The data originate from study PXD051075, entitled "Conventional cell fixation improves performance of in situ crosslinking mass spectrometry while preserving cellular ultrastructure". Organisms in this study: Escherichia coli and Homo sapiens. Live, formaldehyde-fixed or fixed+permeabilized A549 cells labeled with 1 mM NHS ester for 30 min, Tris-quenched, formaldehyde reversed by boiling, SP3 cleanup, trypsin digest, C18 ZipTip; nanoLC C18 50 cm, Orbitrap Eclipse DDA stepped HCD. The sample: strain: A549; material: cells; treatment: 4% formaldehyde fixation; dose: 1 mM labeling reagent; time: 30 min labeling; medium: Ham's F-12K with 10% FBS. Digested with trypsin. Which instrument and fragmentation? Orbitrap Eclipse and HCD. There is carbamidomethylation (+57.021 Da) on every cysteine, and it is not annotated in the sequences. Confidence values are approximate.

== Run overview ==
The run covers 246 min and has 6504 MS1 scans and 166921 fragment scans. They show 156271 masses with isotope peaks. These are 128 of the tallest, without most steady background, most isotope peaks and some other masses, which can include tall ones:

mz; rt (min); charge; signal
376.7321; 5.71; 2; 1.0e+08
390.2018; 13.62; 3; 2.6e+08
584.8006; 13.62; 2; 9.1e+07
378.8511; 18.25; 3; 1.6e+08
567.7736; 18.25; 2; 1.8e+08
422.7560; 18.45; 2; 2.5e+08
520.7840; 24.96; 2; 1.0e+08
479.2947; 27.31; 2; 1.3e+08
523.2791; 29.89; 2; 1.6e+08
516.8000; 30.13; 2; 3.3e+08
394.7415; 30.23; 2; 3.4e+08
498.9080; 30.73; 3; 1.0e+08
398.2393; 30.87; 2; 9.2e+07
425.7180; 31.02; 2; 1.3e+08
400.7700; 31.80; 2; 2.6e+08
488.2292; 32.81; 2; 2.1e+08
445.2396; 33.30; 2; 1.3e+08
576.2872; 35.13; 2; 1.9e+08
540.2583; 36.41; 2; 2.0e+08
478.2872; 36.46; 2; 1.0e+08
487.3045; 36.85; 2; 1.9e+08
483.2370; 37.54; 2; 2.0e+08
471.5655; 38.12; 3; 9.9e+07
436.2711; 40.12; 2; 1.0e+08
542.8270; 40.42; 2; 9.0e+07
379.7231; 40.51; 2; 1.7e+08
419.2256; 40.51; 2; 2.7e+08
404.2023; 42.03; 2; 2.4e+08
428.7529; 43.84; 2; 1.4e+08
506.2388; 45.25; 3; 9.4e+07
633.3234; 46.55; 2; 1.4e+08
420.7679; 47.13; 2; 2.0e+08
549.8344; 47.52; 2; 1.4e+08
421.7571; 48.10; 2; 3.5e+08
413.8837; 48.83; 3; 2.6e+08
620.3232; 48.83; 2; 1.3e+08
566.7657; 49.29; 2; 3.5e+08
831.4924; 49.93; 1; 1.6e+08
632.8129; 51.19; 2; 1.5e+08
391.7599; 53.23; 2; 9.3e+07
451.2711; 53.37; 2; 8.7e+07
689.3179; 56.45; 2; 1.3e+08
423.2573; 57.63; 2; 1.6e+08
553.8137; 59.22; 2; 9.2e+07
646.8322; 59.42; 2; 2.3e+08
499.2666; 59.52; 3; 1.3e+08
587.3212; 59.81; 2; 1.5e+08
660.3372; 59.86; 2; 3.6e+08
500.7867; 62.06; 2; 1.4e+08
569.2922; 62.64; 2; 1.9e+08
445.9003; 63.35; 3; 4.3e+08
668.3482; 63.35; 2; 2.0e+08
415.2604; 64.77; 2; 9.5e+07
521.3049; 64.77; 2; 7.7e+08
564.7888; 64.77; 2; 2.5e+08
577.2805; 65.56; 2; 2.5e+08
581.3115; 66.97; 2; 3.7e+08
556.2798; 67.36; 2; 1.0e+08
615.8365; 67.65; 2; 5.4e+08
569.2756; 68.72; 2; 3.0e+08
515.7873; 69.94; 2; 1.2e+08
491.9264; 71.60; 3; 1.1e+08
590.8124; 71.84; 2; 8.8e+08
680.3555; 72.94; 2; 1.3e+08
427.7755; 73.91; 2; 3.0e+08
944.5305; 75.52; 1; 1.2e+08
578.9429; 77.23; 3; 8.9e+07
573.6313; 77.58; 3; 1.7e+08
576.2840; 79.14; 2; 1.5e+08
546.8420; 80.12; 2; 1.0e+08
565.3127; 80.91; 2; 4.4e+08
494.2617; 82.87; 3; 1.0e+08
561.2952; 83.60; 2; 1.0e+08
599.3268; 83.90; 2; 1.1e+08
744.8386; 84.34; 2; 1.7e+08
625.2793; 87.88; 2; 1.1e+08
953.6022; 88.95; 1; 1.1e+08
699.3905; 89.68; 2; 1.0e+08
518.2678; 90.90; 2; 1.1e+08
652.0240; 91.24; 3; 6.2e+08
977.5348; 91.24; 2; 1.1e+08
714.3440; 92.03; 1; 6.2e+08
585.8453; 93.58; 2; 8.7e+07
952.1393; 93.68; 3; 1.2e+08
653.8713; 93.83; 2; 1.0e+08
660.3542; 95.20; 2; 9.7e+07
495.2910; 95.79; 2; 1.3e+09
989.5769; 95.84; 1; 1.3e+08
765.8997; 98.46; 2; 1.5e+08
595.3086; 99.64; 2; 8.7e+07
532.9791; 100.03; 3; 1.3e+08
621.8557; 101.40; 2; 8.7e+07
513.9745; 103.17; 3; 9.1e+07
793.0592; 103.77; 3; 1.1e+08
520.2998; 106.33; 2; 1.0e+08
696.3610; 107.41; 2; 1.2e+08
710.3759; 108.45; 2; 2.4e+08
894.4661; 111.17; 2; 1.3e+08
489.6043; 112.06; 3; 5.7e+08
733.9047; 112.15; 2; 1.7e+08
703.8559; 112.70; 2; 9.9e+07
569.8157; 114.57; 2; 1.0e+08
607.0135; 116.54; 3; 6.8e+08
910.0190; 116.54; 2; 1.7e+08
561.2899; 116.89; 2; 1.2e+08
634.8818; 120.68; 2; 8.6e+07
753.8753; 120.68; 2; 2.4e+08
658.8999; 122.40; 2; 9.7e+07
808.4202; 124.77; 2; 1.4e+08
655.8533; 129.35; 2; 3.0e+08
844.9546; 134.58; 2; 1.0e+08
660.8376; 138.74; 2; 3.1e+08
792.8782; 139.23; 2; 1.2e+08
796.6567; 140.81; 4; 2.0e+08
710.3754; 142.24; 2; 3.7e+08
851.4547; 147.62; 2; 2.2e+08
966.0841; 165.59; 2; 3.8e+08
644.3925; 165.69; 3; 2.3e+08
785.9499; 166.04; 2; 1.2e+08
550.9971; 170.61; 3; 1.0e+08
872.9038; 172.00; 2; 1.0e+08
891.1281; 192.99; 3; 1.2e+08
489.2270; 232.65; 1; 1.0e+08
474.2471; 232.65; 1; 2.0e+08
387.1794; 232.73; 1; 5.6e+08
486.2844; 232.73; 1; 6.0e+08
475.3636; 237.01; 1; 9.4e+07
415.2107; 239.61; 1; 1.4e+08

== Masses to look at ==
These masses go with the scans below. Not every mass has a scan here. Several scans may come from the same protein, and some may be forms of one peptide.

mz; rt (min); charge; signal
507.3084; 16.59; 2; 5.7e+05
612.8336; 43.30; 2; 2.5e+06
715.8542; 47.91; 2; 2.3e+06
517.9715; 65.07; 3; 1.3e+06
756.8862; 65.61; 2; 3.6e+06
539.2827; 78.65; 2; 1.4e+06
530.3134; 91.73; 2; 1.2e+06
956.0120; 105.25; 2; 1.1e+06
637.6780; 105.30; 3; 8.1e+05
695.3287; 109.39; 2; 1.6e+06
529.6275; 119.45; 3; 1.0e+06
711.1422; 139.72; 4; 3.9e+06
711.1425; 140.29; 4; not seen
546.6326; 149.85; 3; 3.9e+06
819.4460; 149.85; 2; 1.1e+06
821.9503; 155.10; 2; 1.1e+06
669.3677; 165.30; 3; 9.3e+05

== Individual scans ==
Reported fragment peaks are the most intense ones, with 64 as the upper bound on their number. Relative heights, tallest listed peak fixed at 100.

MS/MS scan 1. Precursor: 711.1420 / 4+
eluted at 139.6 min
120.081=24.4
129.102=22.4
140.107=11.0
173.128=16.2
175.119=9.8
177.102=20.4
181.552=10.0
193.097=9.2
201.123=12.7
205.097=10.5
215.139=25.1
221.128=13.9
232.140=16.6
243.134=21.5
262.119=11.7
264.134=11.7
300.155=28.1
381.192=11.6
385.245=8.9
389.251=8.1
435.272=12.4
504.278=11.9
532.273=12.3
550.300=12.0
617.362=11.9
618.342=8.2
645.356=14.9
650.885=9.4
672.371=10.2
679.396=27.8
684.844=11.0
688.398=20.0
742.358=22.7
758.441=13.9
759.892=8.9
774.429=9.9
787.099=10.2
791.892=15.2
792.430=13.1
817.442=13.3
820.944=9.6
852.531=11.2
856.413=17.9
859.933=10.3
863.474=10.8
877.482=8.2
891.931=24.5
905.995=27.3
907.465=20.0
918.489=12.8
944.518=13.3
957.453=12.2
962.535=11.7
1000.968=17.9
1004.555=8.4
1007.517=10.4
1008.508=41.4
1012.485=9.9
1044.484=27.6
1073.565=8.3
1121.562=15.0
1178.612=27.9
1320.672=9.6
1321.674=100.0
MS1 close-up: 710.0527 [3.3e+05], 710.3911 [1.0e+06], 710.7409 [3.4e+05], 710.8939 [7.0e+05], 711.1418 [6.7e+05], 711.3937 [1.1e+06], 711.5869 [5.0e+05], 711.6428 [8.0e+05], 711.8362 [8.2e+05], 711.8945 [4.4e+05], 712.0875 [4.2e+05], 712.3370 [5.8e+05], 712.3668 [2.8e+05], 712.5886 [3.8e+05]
Likeliest peptide: GVVEVTHDLQK(+56.03)HLAGLGLTEAIDKNK
Certainty: 0.30
Source protein: Serpin H1 (SERPINH1, P50454), if the peptide is right
Interpreted peaks: 129.10: a2 | 389.25: y3 | 504.28: y4 | 617.36: y5 | 688.40: y6 | 792.43: b14²⁺ | 817.44: y7 | 820.94: b15²⁺ | 877.48: b16²⁺ | 906.00: b17²⁺ | 918.49: y8 | 962.54: b18²⁺ | 1004.56: b19-NH3²⁺

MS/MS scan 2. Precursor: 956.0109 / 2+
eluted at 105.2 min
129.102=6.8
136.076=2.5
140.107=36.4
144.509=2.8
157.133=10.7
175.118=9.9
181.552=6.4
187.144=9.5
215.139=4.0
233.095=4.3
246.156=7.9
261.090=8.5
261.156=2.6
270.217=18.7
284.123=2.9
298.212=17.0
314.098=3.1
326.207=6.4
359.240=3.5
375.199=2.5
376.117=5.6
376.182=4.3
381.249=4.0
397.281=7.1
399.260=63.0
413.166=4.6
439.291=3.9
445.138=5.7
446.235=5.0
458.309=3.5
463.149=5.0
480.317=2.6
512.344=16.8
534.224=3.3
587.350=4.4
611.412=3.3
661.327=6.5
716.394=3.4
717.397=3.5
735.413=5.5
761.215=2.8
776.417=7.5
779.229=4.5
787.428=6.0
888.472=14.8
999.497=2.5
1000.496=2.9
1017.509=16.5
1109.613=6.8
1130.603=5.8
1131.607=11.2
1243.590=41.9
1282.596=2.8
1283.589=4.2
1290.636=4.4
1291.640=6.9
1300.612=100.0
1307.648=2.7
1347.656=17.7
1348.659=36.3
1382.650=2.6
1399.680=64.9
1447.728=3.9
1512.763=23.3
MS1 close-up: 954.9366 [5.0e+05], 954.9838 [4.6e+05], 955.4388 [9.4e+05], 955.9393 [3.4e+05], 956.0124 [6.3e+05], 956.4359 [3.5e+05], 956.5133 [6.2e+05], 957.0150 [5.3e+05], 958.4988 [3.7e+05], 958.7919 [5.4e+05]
Likeliest peptide: TIK(+56.03)IVGPEENLSQAEAR
Certainty: 0.90
Source protein: Procollagen-lysine,2-oxoglutarate 5-dioxygenase 2 (PLOD2, O00469)
Interpreted peaks: 175.12: y1 | 187.14: a2 | 215.14: b2 | 246.16: y2 | 270.22: int(IK(+56.03)-CO) | 284.12: int(GPE) | 298.21: int(IK(+56.03)) | 375.20: y3 | 381.25: b3-H2O | 397.28: int(K(+56.03)IV) | 399.26: b3 | 413.17: int(GPEE) | 446.24: y4 | 512.34: b4 | 611.41: b5 | 661.33: y6 | 1243.59: y11 | 1282.60: y12-H2O | 1283.59: y12-NH3 | 1300.61: y12 | 1382.65: y13-NH3 | 1399.68: y13 | 1512.76: y14

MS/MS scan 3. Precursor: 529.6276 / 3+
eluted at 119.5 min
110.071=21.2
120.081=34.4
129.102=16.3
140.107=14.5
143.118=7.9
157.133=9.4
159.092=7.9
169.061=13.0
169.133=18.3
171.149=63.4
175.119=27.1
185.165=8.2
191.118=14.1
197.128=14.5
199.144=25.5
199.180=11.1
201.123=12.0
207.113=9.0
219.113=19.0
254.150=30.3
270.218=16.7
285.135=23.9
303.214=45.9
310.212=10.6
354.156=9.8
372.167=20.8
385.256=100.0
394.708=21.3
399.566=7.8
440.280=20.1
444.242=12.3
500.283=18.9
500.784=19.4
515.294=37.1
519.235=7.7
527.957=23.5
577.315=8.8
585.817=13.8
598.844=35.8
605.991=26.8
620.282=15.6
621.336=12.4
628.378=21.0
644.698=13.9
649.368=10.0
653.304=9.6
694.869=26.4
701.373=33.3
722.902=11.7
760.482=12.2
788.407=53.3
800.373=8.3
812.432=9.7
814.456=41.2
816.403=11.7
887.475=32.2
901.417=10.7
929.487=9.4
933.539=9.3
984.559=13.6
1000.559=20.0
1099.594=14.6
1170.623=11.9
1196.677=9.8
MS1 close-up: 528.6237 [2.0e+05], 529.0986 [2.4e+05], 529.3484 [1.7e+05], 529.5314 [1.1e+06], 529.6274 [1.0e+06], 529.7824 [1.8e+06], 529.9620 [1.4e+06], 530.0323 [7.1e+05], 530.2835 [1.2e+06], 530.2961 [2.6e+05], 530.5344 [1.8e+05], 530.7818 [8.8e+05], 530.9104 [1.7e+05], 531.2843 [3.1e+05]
Likeliest peptide: VVFAADGILWPDKR
Certainty: 0.99
Source protein: Procollagen-lysine,2-oxoglutarate 5-dioxygenase 2 (PLOD2, O00469)
Interpreted peaks: 120.08: imm F | 159.09: imm W | 171.15: a2 | 175.12: y1 | 199.14: b2 | 303.21: y2 | 515.29: y4 | 585.82: y10²⁺ | 621.34: y11²⁺ | 694.87: y12²⁺ | 701.37: y5 | 814.46: y6 | 984.56: y8 | 1099.59: y9 | 1170.62: y10
Likely also present: EGISFHFTPVLVCKDPIR (4+, m/z 529.53): 385.26: y3 | 500.28: y4 | 628.38: y5 | 788.41: y6 | 887.48: y7 | 1000.56: y8 | 1196.68: y10

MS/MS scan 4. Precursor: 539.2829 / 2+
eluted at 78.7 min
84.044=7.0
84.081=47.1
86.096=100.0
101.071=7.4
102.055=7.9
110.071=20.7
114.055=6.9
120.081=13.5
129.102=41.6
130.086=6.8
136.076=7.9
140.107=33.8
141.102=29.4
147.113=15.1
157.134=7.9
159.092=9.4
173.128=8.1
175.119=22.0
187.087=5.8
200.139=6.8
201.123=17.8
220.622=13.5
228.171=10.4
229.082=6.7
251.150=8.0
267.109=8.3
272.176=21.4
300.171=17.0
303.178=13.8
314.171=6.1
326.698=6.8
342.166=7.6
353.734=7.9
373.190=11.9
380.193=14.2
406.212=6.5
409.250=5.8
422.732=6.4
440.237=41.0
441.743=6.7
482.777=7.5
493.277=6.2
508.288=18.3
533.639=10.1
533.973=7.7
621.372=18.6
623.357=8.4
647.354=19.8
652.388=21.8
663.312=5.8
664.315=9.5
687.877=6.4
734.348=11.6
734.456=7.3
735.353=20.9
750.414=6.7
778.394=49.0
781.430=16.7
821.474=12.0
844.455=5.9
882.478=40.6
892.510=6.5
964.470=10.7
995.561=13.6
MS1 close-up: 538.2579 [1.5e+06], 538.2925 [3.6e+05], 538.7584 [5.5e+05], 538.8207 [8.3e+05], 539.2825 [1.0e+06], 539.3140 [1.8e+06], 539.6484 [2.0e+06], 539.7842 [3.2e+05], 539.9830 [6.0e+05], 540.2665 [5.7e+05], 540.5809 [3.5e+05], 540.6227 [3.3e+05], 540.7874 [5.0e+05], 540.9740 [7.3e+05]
Likeliest peptide: IWMGK(+56.03)MQK
Certainty: 0.90
Source protein: Serpin H1 (SERPINH1, P50454)
Interpreted peaks: 84.04: imm Q-NH3 | 84.08: imm K-NH3 | 86.10: imm L/I | 101.07: imm Q | 129.10: y1-H2O | 130.09: y1-NH3 | 147.11: y1 | 159.09: imm W | 272.18: a2 | 300.17: b2 | 373.19: int(MGK(+56.03)) | 406.21: y3 | 647.35: y5 | 778.39: y6 | 964.47: y7

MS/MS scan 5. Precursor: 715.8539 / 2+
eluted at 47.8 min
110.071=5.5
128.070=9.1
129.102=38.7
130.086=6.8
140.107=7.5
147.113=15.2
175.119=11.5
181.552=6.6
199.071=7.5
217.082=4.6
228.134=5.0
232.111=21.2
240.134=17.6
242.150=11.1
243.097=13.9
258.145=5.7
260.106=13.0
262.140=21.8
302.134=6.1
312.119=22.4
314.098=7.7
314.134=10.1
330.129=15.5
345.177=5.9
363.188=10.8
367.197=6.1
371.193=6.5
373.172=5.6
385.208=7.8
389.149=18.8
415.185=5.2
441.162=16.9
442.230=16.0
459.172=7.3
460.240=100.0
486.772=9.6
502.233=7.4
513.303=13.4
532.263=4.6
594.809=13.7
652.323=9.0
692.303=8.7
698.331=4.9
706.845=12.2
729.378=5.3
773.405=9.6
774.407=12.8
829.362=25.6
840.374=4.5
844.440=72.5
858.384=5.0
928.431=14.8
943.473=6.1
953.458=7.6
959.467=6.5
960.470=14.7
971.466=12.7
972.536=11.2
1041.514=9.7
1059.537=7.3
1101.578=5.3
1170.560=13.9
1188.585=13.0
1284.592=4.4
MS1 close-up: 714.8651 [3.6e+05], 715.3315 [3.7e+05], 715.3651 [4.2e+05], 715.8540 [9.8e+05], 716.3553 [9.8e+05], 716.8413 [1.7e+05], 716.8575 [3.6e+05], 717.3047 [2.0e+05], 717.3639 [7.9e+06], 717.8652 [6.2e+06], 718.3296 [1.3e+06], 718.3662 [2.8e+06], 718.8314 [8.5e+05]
Likeliest peptide: ADSEK(+56.03)PSSIPTDK
Certainty: 0.90
Source protein: Procollagen-lysine,2-oxoglutarate 5-dioxygenase 2 (PLOD2, O00469)
Interpreted peaks: 129.10: y1-H2O | 130.09: y1-NH3 | 147.11: y1 | 262.14: y2 | 314.13: int(PTD) | 345.18: y3-H2O | 363.19: y3 | 385.21: int(PSSI) | 442.23: y4-H2O | 460.24: y4 | 706.85: prec-H2O²⁺ | 729.38: y7-H2O | 840.37: b8-H2O | 844.44: y8 | 858.38: b8 | 943.47: a9 | 953.46: b9-H2O | 971.47: b9 | 1284.59: b12

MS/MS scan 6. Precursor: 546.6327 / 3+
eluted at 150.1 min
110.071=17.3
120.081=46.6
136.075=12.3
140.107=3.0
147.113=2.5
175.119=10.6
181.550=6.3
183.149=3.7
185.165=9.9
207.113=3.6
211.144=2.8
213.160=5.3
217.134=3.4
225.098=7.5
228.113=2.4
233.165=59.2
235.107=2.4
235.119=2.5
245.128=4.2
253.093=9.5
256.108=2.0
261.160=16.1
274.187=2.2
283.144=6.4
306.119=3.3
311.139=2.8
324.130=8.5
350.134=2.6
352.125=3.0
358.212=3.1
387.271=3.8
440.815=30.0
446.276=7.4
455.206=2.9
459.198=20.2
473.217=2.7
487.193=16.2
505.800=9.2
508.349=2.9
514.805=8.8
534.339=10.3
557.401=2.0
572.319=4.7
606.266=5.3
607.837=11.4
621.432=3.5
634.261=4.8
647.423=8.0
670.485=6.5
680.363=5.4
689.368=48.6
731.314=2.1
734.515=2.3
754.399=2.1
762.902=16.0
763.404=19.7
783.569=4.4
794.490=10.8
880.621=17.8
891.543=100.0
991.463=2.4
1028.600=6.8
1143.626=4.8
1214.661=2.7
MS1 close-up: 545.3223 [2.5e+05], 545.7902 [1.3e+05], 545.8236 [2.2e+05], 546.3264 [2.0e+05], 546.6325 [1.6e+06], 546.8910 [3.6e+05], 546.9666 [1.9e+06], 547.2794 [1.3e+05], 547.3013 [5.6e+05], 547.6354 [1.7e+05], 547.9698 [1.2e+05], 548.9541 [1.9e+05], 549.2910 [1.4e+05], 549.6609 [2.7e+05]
Likeliest peptide: LFYADHPFIFLVR
Certainty: 0.99
Source protein: Serpin H1 (SERPINH1, P50454)
Interpreted peaks: 110.07: imm H | 120.08: imm F | 136.08: imm Y | 175.12: y1 | 185.17: int(LV-CO) | 207.11: int(YA-CO) | 213.16: int(LV) | 217.13: int(PF-CO) | 225.10: int(DH-CO) | 233.17: a2 | 235.11: int(YA) | 235.12: int(HP) | 245.13: int(PF) | 253.09: int(DH) | 261.16: b2 | 274.19: y2 | 283.14: int(FY-CO) | 311.14: int(FY) | 324.13: int(ADH) | 350.13: int(YAD) | 358.21: int(PFI) | 387.27: y3 | 446.28: y7²⁺ | 487.19: int(YADH) | 514.81: y8²⁺ | 534.34: y4 | 572.32: y9²⁺ | 607.84: y10²⁺ | 647.42: y5 | 680.36: y11-H2O²⁺ | 689.37: y11²⁺ | 762.90: y12²⁺ | 763.40: y12²⁺ M+1 | 794.49: y6 | 891.54: y7 | 991.46: b8 | 1028.60: y8 | 1143.63: y9 | 1214.66: y10

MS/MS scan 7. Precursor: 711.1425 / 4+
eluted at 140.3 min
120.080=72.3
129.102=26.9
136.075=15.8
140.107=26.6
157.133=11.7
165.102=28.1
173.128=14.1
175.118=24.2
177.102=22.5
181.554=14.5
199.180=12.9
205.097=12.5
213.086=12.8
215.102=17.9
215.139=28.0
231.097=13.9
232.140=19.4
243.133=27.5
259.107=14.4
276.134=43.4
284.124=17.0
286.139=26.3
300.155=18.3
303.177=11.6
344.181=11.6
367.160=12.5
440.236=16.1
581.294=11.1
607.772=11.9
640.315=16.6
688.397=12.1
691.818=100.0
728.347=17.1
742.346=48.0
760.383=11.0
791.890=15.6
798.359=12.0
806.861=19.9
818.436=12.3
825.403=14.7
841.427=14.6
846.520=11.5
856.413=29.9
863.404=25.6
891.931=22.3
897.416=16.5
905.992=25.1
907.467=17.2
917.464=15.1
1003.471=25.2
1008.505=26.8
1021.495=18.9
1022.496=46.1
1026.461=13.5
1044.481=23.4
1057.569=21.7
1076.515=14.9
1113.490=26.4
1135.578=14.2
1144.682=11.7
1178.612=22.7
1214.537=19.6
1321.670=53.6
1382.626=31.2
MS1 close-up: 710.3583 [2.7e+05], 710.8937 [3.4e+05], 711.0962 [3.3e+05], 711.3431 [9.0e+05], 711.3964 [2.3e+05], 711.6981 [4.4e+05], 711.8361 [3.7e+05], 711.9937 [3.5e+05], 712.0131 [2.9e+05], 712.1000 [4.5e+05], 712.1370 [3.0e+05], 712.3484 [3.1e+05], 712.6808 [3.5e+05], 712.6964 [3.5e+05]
Likeliest peptide: none found

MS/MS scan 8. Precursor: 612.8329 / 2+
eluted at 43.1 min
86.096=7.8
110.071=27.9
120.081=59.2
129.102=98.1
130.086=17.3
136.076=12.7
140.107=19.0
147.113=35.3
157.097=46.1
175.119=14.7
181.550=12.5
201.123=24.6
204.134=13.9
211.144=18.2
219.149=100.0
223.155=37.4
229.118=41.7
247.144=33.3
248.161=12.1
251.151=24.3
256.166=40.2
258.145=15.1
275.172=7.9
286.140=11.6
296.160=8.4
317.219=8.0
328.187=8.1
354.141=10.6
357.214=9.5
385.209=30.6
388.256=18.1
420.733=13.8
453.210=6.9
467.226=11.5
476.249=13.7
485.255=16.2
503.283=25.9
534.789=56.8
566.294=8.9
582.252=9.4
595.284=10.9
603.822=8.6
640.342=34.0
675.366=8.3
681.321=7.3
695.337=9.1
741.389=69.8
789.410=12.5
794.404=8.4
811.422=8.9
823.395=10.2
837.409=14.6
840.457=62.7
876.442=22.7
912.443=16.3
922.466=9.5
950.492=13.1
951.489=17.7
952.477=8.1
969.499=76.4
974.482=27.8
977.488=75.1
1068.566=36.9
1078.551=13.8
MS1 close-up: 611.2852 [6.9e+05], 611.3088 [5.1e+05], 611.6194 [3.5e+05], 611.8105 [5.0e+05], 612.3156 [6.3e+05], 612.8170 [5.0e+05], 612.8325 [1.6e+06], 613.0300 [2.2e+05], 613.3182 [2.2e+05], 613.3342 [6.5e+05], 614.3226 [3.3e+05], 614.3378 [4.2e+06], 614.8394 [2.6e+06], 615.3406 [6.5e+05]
Likeliest peptide: GVVEVTHDLQK
Certainty: 0.99
Source protein: Serpin H1 (SERPINH1, P50454)
Interpreted peaks: 86.10: imm L/I | 110.07: imm H | 129.10: a2 | 130.09: y1-NH3 | 147.11: y1 | 157.10: b2 | 201.12: int(VT) | 229.12: int(VE) | 256.17: b3 | 258.15: y2-NH3 | 275.17: y2 | 328.19: int(VVE) | 354.14: int(THD) | 357.21: a4 | 385.21: b4 | 388.26: y3 | 420.73: y7²⁺ | 453.21: int(VTHD) | 467.23: int(EVTH) | 476.25: y8-H2O²⁺ | 485.26: y8²⁺ | 503.28: y4 | 534.79: y9²⁺ | 603.82: prec-H2O²⁺ | 640.34: y5 | 741.39: y6 | 837.41: b8 | 840.46: y7 | 950.49: b9 | 951.49: y8-H2O | 952.48: y8-NH3 | 969.50: y8 | 1068.57: y9 | 1078.55: b10
Likely also present: FVTSNTQELGK (2+, m/z 612.32): 204.13: y2 | 247.14: b2 | 317.22: y3 | 675.37: y6 | 789.41: y7 | 876.44: y8 | 977.49: y9

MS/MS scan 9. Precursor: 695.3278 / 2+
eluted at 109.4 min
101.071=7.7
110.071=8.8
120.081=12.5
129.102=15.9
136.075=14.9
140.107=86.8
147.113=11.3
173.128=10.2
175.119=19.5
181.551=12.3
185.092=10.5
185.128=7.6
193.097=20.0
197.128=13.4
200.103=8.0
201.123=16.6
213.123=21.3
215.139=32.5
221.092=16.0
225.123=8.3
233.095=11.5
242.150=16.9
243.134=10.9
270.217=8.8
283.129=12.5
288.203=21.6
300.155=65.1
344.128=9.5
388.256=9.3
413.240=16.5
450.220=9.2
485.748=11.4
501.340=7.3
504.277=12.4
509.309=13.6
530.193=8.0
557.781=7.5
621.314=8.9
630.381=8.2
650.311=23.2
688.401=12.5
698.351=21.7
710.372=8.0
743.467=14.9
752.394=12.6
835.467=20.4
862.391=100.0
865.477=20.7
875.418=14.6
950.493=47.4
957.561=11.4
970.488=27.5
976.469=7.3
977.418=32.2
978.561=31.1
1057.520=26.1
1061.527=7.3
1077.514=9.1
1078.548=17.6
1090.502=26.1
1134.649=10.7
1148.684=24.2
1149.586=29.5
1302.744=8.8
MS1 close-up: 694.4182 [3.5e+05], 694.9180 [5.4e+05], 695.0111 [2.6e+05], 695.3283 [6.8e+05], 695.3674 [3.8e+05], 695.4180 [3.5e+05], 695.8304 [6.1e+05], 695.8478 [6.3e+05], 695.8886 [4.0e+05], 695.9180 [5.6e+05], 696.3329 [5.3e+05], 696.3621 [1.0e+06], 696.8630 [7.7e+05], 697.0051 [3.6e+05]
Likeliest peptide: DK(+56.03)LDPDMALCR
Certainty: 0.90
Source protein: Procollagen-lysine,2-oxoglutarate 5-dioxygenase 2 (PLOD2, O00469)
Interpreted peaks: 175.12: y1 | 283.13: b2-NH3 | 300.16: b2 | 344.13: int(PDM) | 413.24: b3 | 650.31: y5 | 862.39: y7 | 977.42: y8 | 1090.50: y9

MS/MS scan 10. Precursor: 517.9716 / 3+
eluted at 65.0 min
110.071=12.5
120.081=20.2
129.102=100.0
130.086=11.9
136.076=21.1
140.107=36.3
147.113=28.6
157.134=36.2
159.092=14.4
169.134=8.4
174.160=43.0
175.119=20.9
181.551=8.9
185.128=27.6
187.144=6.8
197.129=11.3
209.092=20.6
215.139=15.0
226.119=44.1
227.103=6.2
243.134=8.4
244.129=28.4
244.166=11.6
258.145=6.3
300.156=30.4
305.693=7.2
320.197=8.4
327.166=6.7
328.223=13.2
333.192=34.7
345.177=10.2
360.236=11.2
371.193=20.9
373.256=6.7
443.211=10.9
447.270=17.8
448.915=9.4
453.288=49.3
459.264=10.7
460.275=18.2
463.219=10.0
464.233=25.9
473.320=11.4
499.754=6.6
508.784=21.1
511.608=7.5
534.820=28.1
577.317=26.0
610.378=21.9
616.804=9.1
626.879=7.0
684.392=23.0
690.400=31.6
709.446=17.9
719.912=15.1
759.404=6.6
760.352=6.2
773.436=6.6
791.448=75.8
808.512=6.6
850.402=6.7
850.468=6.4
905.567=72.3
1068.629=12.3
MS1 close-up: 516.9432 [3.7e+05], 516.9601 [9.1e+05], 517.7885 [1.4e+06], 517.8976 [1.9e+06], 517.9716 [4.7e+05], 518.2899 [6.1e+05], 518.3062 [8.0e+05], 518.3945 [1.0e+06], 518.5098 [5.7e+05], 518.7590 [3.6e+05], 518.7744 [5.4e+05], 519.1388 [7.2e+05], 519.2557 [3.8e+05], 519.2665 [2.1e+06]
Likeliest peptide: LADK(+56.03)YPVVHIGKR
Certainty: 0.90
Source protein: Procollagen-lysine,2-oxoglutarate 5-dioxygenase 2 (PLOD2, O00469)
Interpreted peaks: 110.07: imm H | 136.08: imm Y | 157.13: a2 | 175.12: y1 | 185.13: b2 | 300.16: b3 | 305.69: y5²⁺ | 360.24: y3 | 371.19: int(ADK(+56.03)) | 453.29: y8²⁺ | 463.22: int(DK(+56.03)Y) | 473.32: y4 | 534.82: y9²⁺ | 610.38: y5 | 626.88: y10²⁺ | 684.39: y11²⁺ | 709.45: y6 | 719.91: y12²⁺ | 808.51: y7 | 905.57: y8 | 1068.63: y9

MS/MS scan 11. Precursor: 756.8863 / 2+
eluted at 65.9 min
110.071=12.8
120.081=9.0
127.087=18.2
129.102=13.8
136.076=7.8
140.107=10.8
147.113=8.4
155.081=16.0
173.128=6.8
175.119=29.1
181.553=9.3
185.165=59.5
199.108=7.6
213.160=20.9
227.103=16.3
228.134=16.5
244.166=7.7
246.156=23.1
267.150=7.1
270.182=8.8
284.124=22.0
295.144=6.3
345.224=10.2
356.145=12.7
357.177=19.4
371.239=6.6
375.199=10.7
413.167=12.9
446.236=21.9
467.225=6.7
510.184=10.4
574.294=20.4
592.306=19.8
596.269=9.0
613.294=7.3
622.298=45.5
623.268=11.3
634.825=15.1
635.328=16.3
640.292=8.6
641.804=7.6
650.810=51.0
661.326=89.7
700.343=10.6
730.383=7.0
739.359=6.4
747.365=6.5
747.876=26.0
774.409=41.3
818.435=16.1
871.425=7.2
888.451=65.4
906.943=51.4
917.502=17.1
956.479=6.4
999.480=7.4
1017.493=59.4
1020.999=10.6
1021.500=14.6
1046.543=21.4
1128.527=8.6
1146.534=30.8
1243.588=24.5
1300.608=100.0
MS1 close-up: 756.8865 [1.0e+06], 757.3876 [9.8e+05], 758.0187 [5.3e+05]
Against scan 2, the neutral mass is about 398.25 Da lighter. The peaks in common include scan 2's y1, y2, y3, y4, y6, y11 and y12. Shifted by that mass: that scan's b5 to 213.16 (b2 here).
Likeliest peptide: IVGPEENLSQAEAR
Certainty: 0.99
Source protein: Procollagen-lysine,2-oxoglutarate 5-dioxygenase 2 (PLOD2, O00469)
Interpreted peaks: 127.09: int(GP-CO) | 155.08: int(GP) | 175.12: y1 | 185.17: a2 | 199.11: int(PE-CO) | 213.16: b2 | 227.10: int(PE) | 228.13: int(NL) | 246.16: y2 | 270.18: b3 | 284.12: int(GPE) | 356.15: int(PEE) | 357.18: int(ENL) | 375.20: y3 | 413.17: int(GPEE) | 446.24: y4 | 574.29: y5 | 613.29: y11-H2O²⁺ | 622.30: y11²⁺ | 641.80: y12-H2O²⁺ | 650.81: y12²⁺ | 661.33: y6 | 700.34: y13²⁺ | 739.36: b7 | 747.88: prec-H2O²⁺ | 774.41: y7 | 871.43: y8-NH3 | 888.45: y8 | 999.48: y9-H2O | 1017.49: y9 | 1128.53: y10-H2O | 1146.53: y10 | 1243.59: y11 | 1300.61: y12

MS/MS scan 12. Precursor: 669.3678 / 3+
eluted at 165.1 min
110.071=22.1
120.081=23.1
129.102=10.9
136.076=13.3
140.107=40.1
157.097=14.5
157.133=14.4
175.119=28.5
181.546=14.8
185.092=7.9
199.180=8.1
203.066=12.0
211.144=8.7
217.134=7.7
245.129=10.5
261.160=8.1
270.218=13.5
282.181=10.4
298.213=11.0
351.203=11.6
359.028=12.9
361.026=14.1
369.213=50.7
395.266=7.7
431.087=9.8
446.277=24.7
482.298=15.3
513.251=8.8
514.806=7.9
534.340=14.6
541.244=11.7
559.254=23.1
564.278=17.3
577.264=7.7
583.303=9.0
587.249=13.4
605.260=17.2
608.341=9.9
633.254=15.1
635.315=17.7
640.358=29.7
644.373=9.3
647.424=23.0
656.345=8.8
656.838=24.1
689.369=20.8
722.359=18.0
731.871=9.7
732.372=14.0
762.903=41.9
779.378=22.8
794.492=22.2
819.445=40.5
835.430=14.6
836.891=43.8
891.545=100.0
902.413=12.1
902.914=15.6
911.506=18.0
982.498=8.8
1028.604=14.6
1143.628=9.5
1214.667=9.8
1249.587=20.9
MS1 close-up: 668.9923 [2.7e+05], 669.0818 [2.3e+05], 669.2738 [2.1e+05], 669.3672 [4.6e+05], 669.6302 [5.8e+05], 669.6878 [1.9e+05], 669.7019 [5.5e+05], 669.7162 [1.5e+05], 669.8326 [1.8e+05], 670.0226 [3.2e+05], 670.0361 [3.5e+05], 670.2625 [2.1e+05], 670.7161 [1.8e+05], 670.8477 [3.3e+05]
Against scan 6, this peptide measures about 368.21 Da heavier. Shared peaks include scan 6's y7, y7²⁺, y8, y8²⁺, y9, y10, y11²⁺ and y12²⁺.
Likeliest peptide: SPK(+56.03)LFYADHPFIFLVR
Certainty: 0.90
Source protein: Serpin H1 (SERPINH1, P50454)
Interpreted peaks: 110.07: imm H | 120.08: imm F | 136.08: imm Y | 157.10: a2 | 175.12: y1 | 185.09: b2 | 217.13: int(PF-CO) | 245.13: int(PF) | 261.16: int(LF) | 270.22: int(K(+56.03)L-CO) | 282.18: int(PK(+56.03)) | 298.21: int(K(+56.03)L) | 351.20: b3-H2O | 369.21: b3 | 395.27: int(PK(+56.03)L) | 446.28: y7²⁺ | 482.30: b4 | 514.81: y8²⁺ | 534.34: y4 | 608.34: int(K(+56.03)LFY) | 640.36: y15³⁺ | 647.42: y5 | 689.37: y11²⁺ | 762.90: y12²⁺ | 794.49: y6 | 819.45: y13²⁺ | 891.55: y7 | 911.51: y14²⁺ | 1028.60: y8 | 1143.63: y9 | 1214.67: y10

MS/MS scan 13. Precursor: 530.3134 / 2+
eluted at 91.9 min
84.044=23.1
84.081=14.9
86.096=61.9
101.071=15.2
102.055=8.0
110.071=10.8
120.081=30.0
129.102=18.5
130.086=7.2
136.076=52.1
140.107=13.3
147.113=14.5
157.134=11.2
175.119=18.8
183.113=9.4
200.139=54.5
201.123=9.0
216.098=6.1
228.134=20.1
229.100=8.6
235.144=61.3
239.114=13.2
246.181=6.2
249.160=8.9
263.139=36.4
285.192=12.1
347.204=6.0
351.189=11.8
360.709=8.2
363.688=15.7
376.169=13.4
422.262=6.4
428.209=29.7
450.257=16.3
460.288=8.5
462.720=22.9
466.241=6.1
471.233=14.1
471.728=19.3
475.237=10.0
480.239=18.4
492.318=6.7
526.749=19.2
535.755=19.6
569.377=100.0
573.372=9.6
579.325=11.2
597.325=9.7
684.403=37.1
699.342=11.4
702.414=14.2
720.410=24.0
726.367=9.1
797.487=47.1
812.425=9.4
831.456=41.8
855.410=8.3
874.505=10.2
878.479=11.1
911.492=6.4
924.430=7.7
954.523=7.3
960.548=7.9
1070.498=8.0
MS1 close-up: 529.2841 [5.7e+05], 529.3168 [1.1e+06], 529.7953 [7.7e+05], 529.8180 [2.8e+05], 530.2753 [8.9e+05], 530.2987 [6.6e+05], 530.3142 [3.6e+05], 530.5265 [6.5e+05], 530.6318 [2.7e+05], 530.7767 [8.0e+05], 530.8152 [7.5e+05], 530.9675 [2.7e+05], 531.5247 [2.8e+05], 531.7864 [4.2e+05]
Likeliest peptide: VYIDPLK(+56.03)R
Certainty: 0.90
Source protein: Procollagen-lysine,2-oxoglutarate 5-dioxygenase 2 (PLOD2, O00469)
Interpreted peaks: 86.10: imm L/I | 136.08: imm Y | 175.12: y1 | 235.14: a2 | 263.14: b2 | 285.19: y4²⁺ | 569.38: y4 | 684.40: y5 | 797.49: y6 | 960.55: y7

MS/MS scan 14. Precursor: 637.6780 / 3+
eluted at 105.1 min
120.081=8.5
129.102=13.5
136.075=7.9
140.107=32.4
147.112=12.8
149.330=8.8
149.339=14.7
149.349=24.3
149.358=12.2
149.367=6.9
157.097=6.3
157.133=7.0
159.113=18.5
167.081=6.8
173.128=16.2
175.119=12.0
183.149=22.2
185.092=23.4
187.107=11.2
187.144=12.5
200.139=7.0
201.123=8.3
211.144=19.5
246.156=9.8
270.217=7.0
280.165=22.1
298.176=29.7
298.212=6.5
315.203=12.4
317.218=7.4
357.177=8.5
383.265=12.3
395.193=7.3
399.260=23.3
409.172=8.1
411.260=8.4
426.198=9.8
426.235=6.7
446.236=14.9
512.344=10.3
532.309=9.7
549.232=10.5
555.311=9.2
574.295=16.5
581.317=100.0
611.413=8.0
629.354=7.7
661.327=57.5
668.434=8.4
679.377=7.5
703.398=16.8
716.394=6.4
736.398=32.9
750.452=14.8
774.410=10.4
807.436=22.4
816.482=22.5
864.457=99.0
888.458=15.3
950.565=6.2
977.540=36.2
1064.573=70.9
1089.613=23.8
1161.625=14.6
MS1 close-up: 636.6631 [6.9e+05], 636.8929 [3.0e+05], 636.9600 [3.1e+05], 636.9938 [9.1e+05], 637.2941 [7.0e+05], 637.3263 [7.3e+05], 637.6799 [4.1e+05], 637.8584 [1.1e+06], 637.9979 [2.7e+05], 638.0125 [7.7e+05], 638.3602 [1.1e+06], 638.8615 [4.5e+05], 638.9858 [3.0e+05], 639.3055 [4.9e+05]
The same neutral mass as scan 2, at another charge and at about the same time. Recurring here: that scan's b3, b4, b5, y1, y2, y4 and y6.
Likeliest peptide: TIK(+56.03)IVGPEENLSQAEAR
Certainty: 0.90
Source protein: Procollagen-lysine,2-oxoglutarate 5-dioxygenase 2 (PLOD2, O00469)
Interpreted peaks: 175.12: y1 | 187.14: a2 | 246.16: y2 | 399.26: b3 | 446.24: y4 | 512.34: b4 | 574.30: y5 | 611.41: b5 | 661.33: y6 | 668.43: b6 | 774.41: y7 | 888.46: y8

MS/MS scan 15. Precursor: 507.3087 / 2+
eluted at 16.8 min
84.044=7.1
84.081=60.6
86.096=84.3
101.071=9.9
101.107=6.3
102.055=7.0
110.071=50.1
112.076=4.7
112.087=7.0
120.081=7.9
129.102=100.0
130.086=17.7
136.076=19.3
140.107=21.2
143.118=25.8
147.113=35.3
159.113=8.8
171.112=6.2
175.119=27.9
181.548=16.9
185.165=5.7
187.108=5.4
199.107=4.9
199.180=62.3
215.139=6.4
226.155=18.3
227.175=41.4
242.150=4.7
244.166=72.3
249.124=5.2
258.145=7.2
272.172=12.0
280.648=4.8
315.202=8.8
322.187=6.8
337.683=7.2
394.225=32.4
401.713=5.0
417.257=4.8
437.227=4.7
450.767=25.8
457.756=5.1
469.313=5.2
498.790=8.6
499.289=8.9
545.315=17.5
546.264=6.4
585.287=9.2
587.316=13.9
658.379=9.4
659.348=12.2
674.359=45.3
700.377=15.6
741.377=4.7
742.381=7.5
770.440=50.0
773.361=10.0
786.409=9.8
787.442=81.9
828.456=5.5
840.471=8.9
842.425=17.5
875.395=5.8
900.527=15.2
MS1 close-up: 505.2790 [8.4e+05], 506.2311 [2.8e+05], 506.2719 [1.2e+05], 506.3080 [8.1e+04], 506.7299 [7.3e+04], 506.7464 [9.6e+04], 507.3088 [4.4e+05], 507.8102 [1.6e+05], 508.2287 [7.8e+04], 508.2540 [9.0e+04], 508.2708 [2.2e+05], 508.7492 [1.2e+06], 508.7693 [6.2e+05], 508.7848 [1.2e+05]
Likeliest peptide: ILIEQNRK
Certainty: 0.99
Source protein: Procollagen-lysine,2-oxoglutarate 5-dioxygenase 2 (PLOD2, O00469)
Interpreted peaks: 84.04: imm E-H2O | 84.08: imm K-NH3 | 86.10: imm L/I | 101.07: imm Q | 101.11: imm K | 102.06: imm E | 112.09: imm R-NH3 | 129.10: y1-H2O | 130.09: y1-NH3 | 147.11: y1 | 199.18: a2 | 227.18: b2 | 337.68: y5²⁺ | 394.23: y6²⁺ | 417.26: y3 | 450.77: y7²⁺ | 545.32: y4 | 674.36: y5 | 787.44: y6 | 900.53: y7

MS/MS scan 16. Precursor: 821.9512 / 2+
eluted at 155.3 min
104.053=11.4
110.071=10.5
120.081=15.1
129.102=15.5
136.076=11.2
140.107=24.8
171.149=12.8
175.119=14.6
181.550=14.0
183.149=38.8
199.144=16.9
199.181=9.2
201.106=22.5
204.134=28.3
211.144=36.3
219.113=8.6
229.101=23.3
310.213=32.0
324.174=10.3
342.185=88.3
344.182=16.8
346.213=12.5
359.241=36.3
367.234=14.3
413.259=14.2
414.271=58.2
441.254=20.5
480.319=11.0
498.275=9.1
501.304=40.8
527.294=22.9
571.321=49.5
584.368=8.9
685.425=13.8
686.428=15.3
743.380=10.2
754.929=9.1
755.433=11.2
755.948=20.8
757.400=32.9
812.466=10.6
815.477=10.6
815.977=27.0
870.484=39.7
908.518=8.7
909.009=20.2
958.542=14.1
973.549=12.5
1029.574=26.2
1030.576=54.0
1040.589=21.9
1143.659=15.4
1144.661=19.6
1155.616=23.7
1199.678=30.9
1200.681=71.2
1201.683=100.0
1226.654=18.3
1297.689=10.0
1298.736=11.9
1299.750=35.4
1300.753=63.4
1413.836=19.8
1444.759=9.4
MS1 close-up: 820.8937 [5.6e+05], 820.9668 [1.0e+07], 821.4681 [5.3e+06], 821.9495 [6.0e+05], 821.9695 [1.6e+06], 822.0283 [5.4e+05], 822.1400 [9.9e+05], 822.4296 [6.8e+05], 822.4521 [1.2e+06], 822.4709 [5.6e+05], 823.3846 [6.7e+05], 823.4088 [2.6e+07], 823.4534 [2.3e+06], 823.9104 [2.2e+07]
Against scan 3, this peptide measures about 56.03 Da heavier. Shared peaks include that scan's b2 and y1. Shifted by that mass: that scan's y2 to 359.24, y4 to 571.32, y5 to 757.40, y6 to 870.48, y8 to 1040.59.
Likeliest peptide: VVFAADGILWPDK(+56.03)R
Certainty: 0.90
Source protein: Procollagen-lysine,2-oxoglutarate 5-dioxygenase 2 (PLOD2, O00469)
Interpreted peaks: 120.08: imm F | 171.15: a2 | 175.12: y1 | 199.14: b2 | 346.21: b3 | 359.24: y2 | 571.32: y4 | 757.40: y5 | 870.48: y6 | 1040.59: y8 | 1155.62: y9 | 1226.65: y10 | 1297.69: y11 | 1444.76: y12

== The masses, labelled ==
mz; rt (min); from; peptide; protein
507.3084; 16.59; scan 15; ILIEQNRK; PLOD2
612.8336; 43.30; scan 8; GVVEVTHDLQK; SERPINH1
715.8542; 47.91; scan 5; ADSEK(+56.03)PSSIPTDK; PLOD2
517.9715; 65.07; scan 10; LADK(+56.03)YPVVHIGKR; PLOD2
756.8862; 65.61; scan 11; IVGPEENLSQAEAR; PLOD2
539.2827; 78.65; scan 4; IWMGK(+56.03)MQK; SERPINH1
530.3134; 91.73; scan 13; VYIDPLK(+56.03)R; PLOD2
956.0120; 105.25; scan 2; TIK(+56.03)IVGPEENLSQAEAR; PLOD2
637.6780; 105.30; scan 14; TIK(+56.03)IVGPEENLSQAEAR; PLOD2
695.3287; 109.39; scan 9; DK(+56.03)LDPDMALCR; PLOD2
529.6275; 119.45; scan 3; VVFAADGILWPDKR; PLOD2
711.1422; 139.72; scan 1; GVVEVTHDLQK(+56.03)HLAGLGLTEAIDKNK (only a guess); SERPINH1, if the peptide is right
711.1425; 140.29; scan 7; not assigned; -
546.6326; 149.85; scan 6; LFYADHPFIFLVR; SERPINH1
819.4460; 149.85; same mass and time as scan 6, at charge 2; LFYADHPFIFLVR; SERPINH1
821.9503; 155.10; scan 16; VVFAADGILWPDK(+56.03)R; PLOD2
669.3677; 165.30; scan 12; SPK(+56.03)LFYADHPFIFLVR; SERPINH1

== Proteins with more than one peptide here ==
- Scans 2, 3, 5, 9, 10, 11, 13, 14, 15 and 16: 8 peptides of Procollagen-lysine,2-oxoglutarate 5-dioxygenase 2 (PLOD2, O00469). These scans cover residues 26-38, 136-162, 198-205, 356-372, 405-412 and 485-495 of its 737 residues.
- Scans 4, 6, 8 and 12: 4 peptides of Serpin H1 (SERPINH1, P50454). These scans cover residues 292-299, 309-319 and 378-393 of its 418 residues. Scan 1 may belong here too.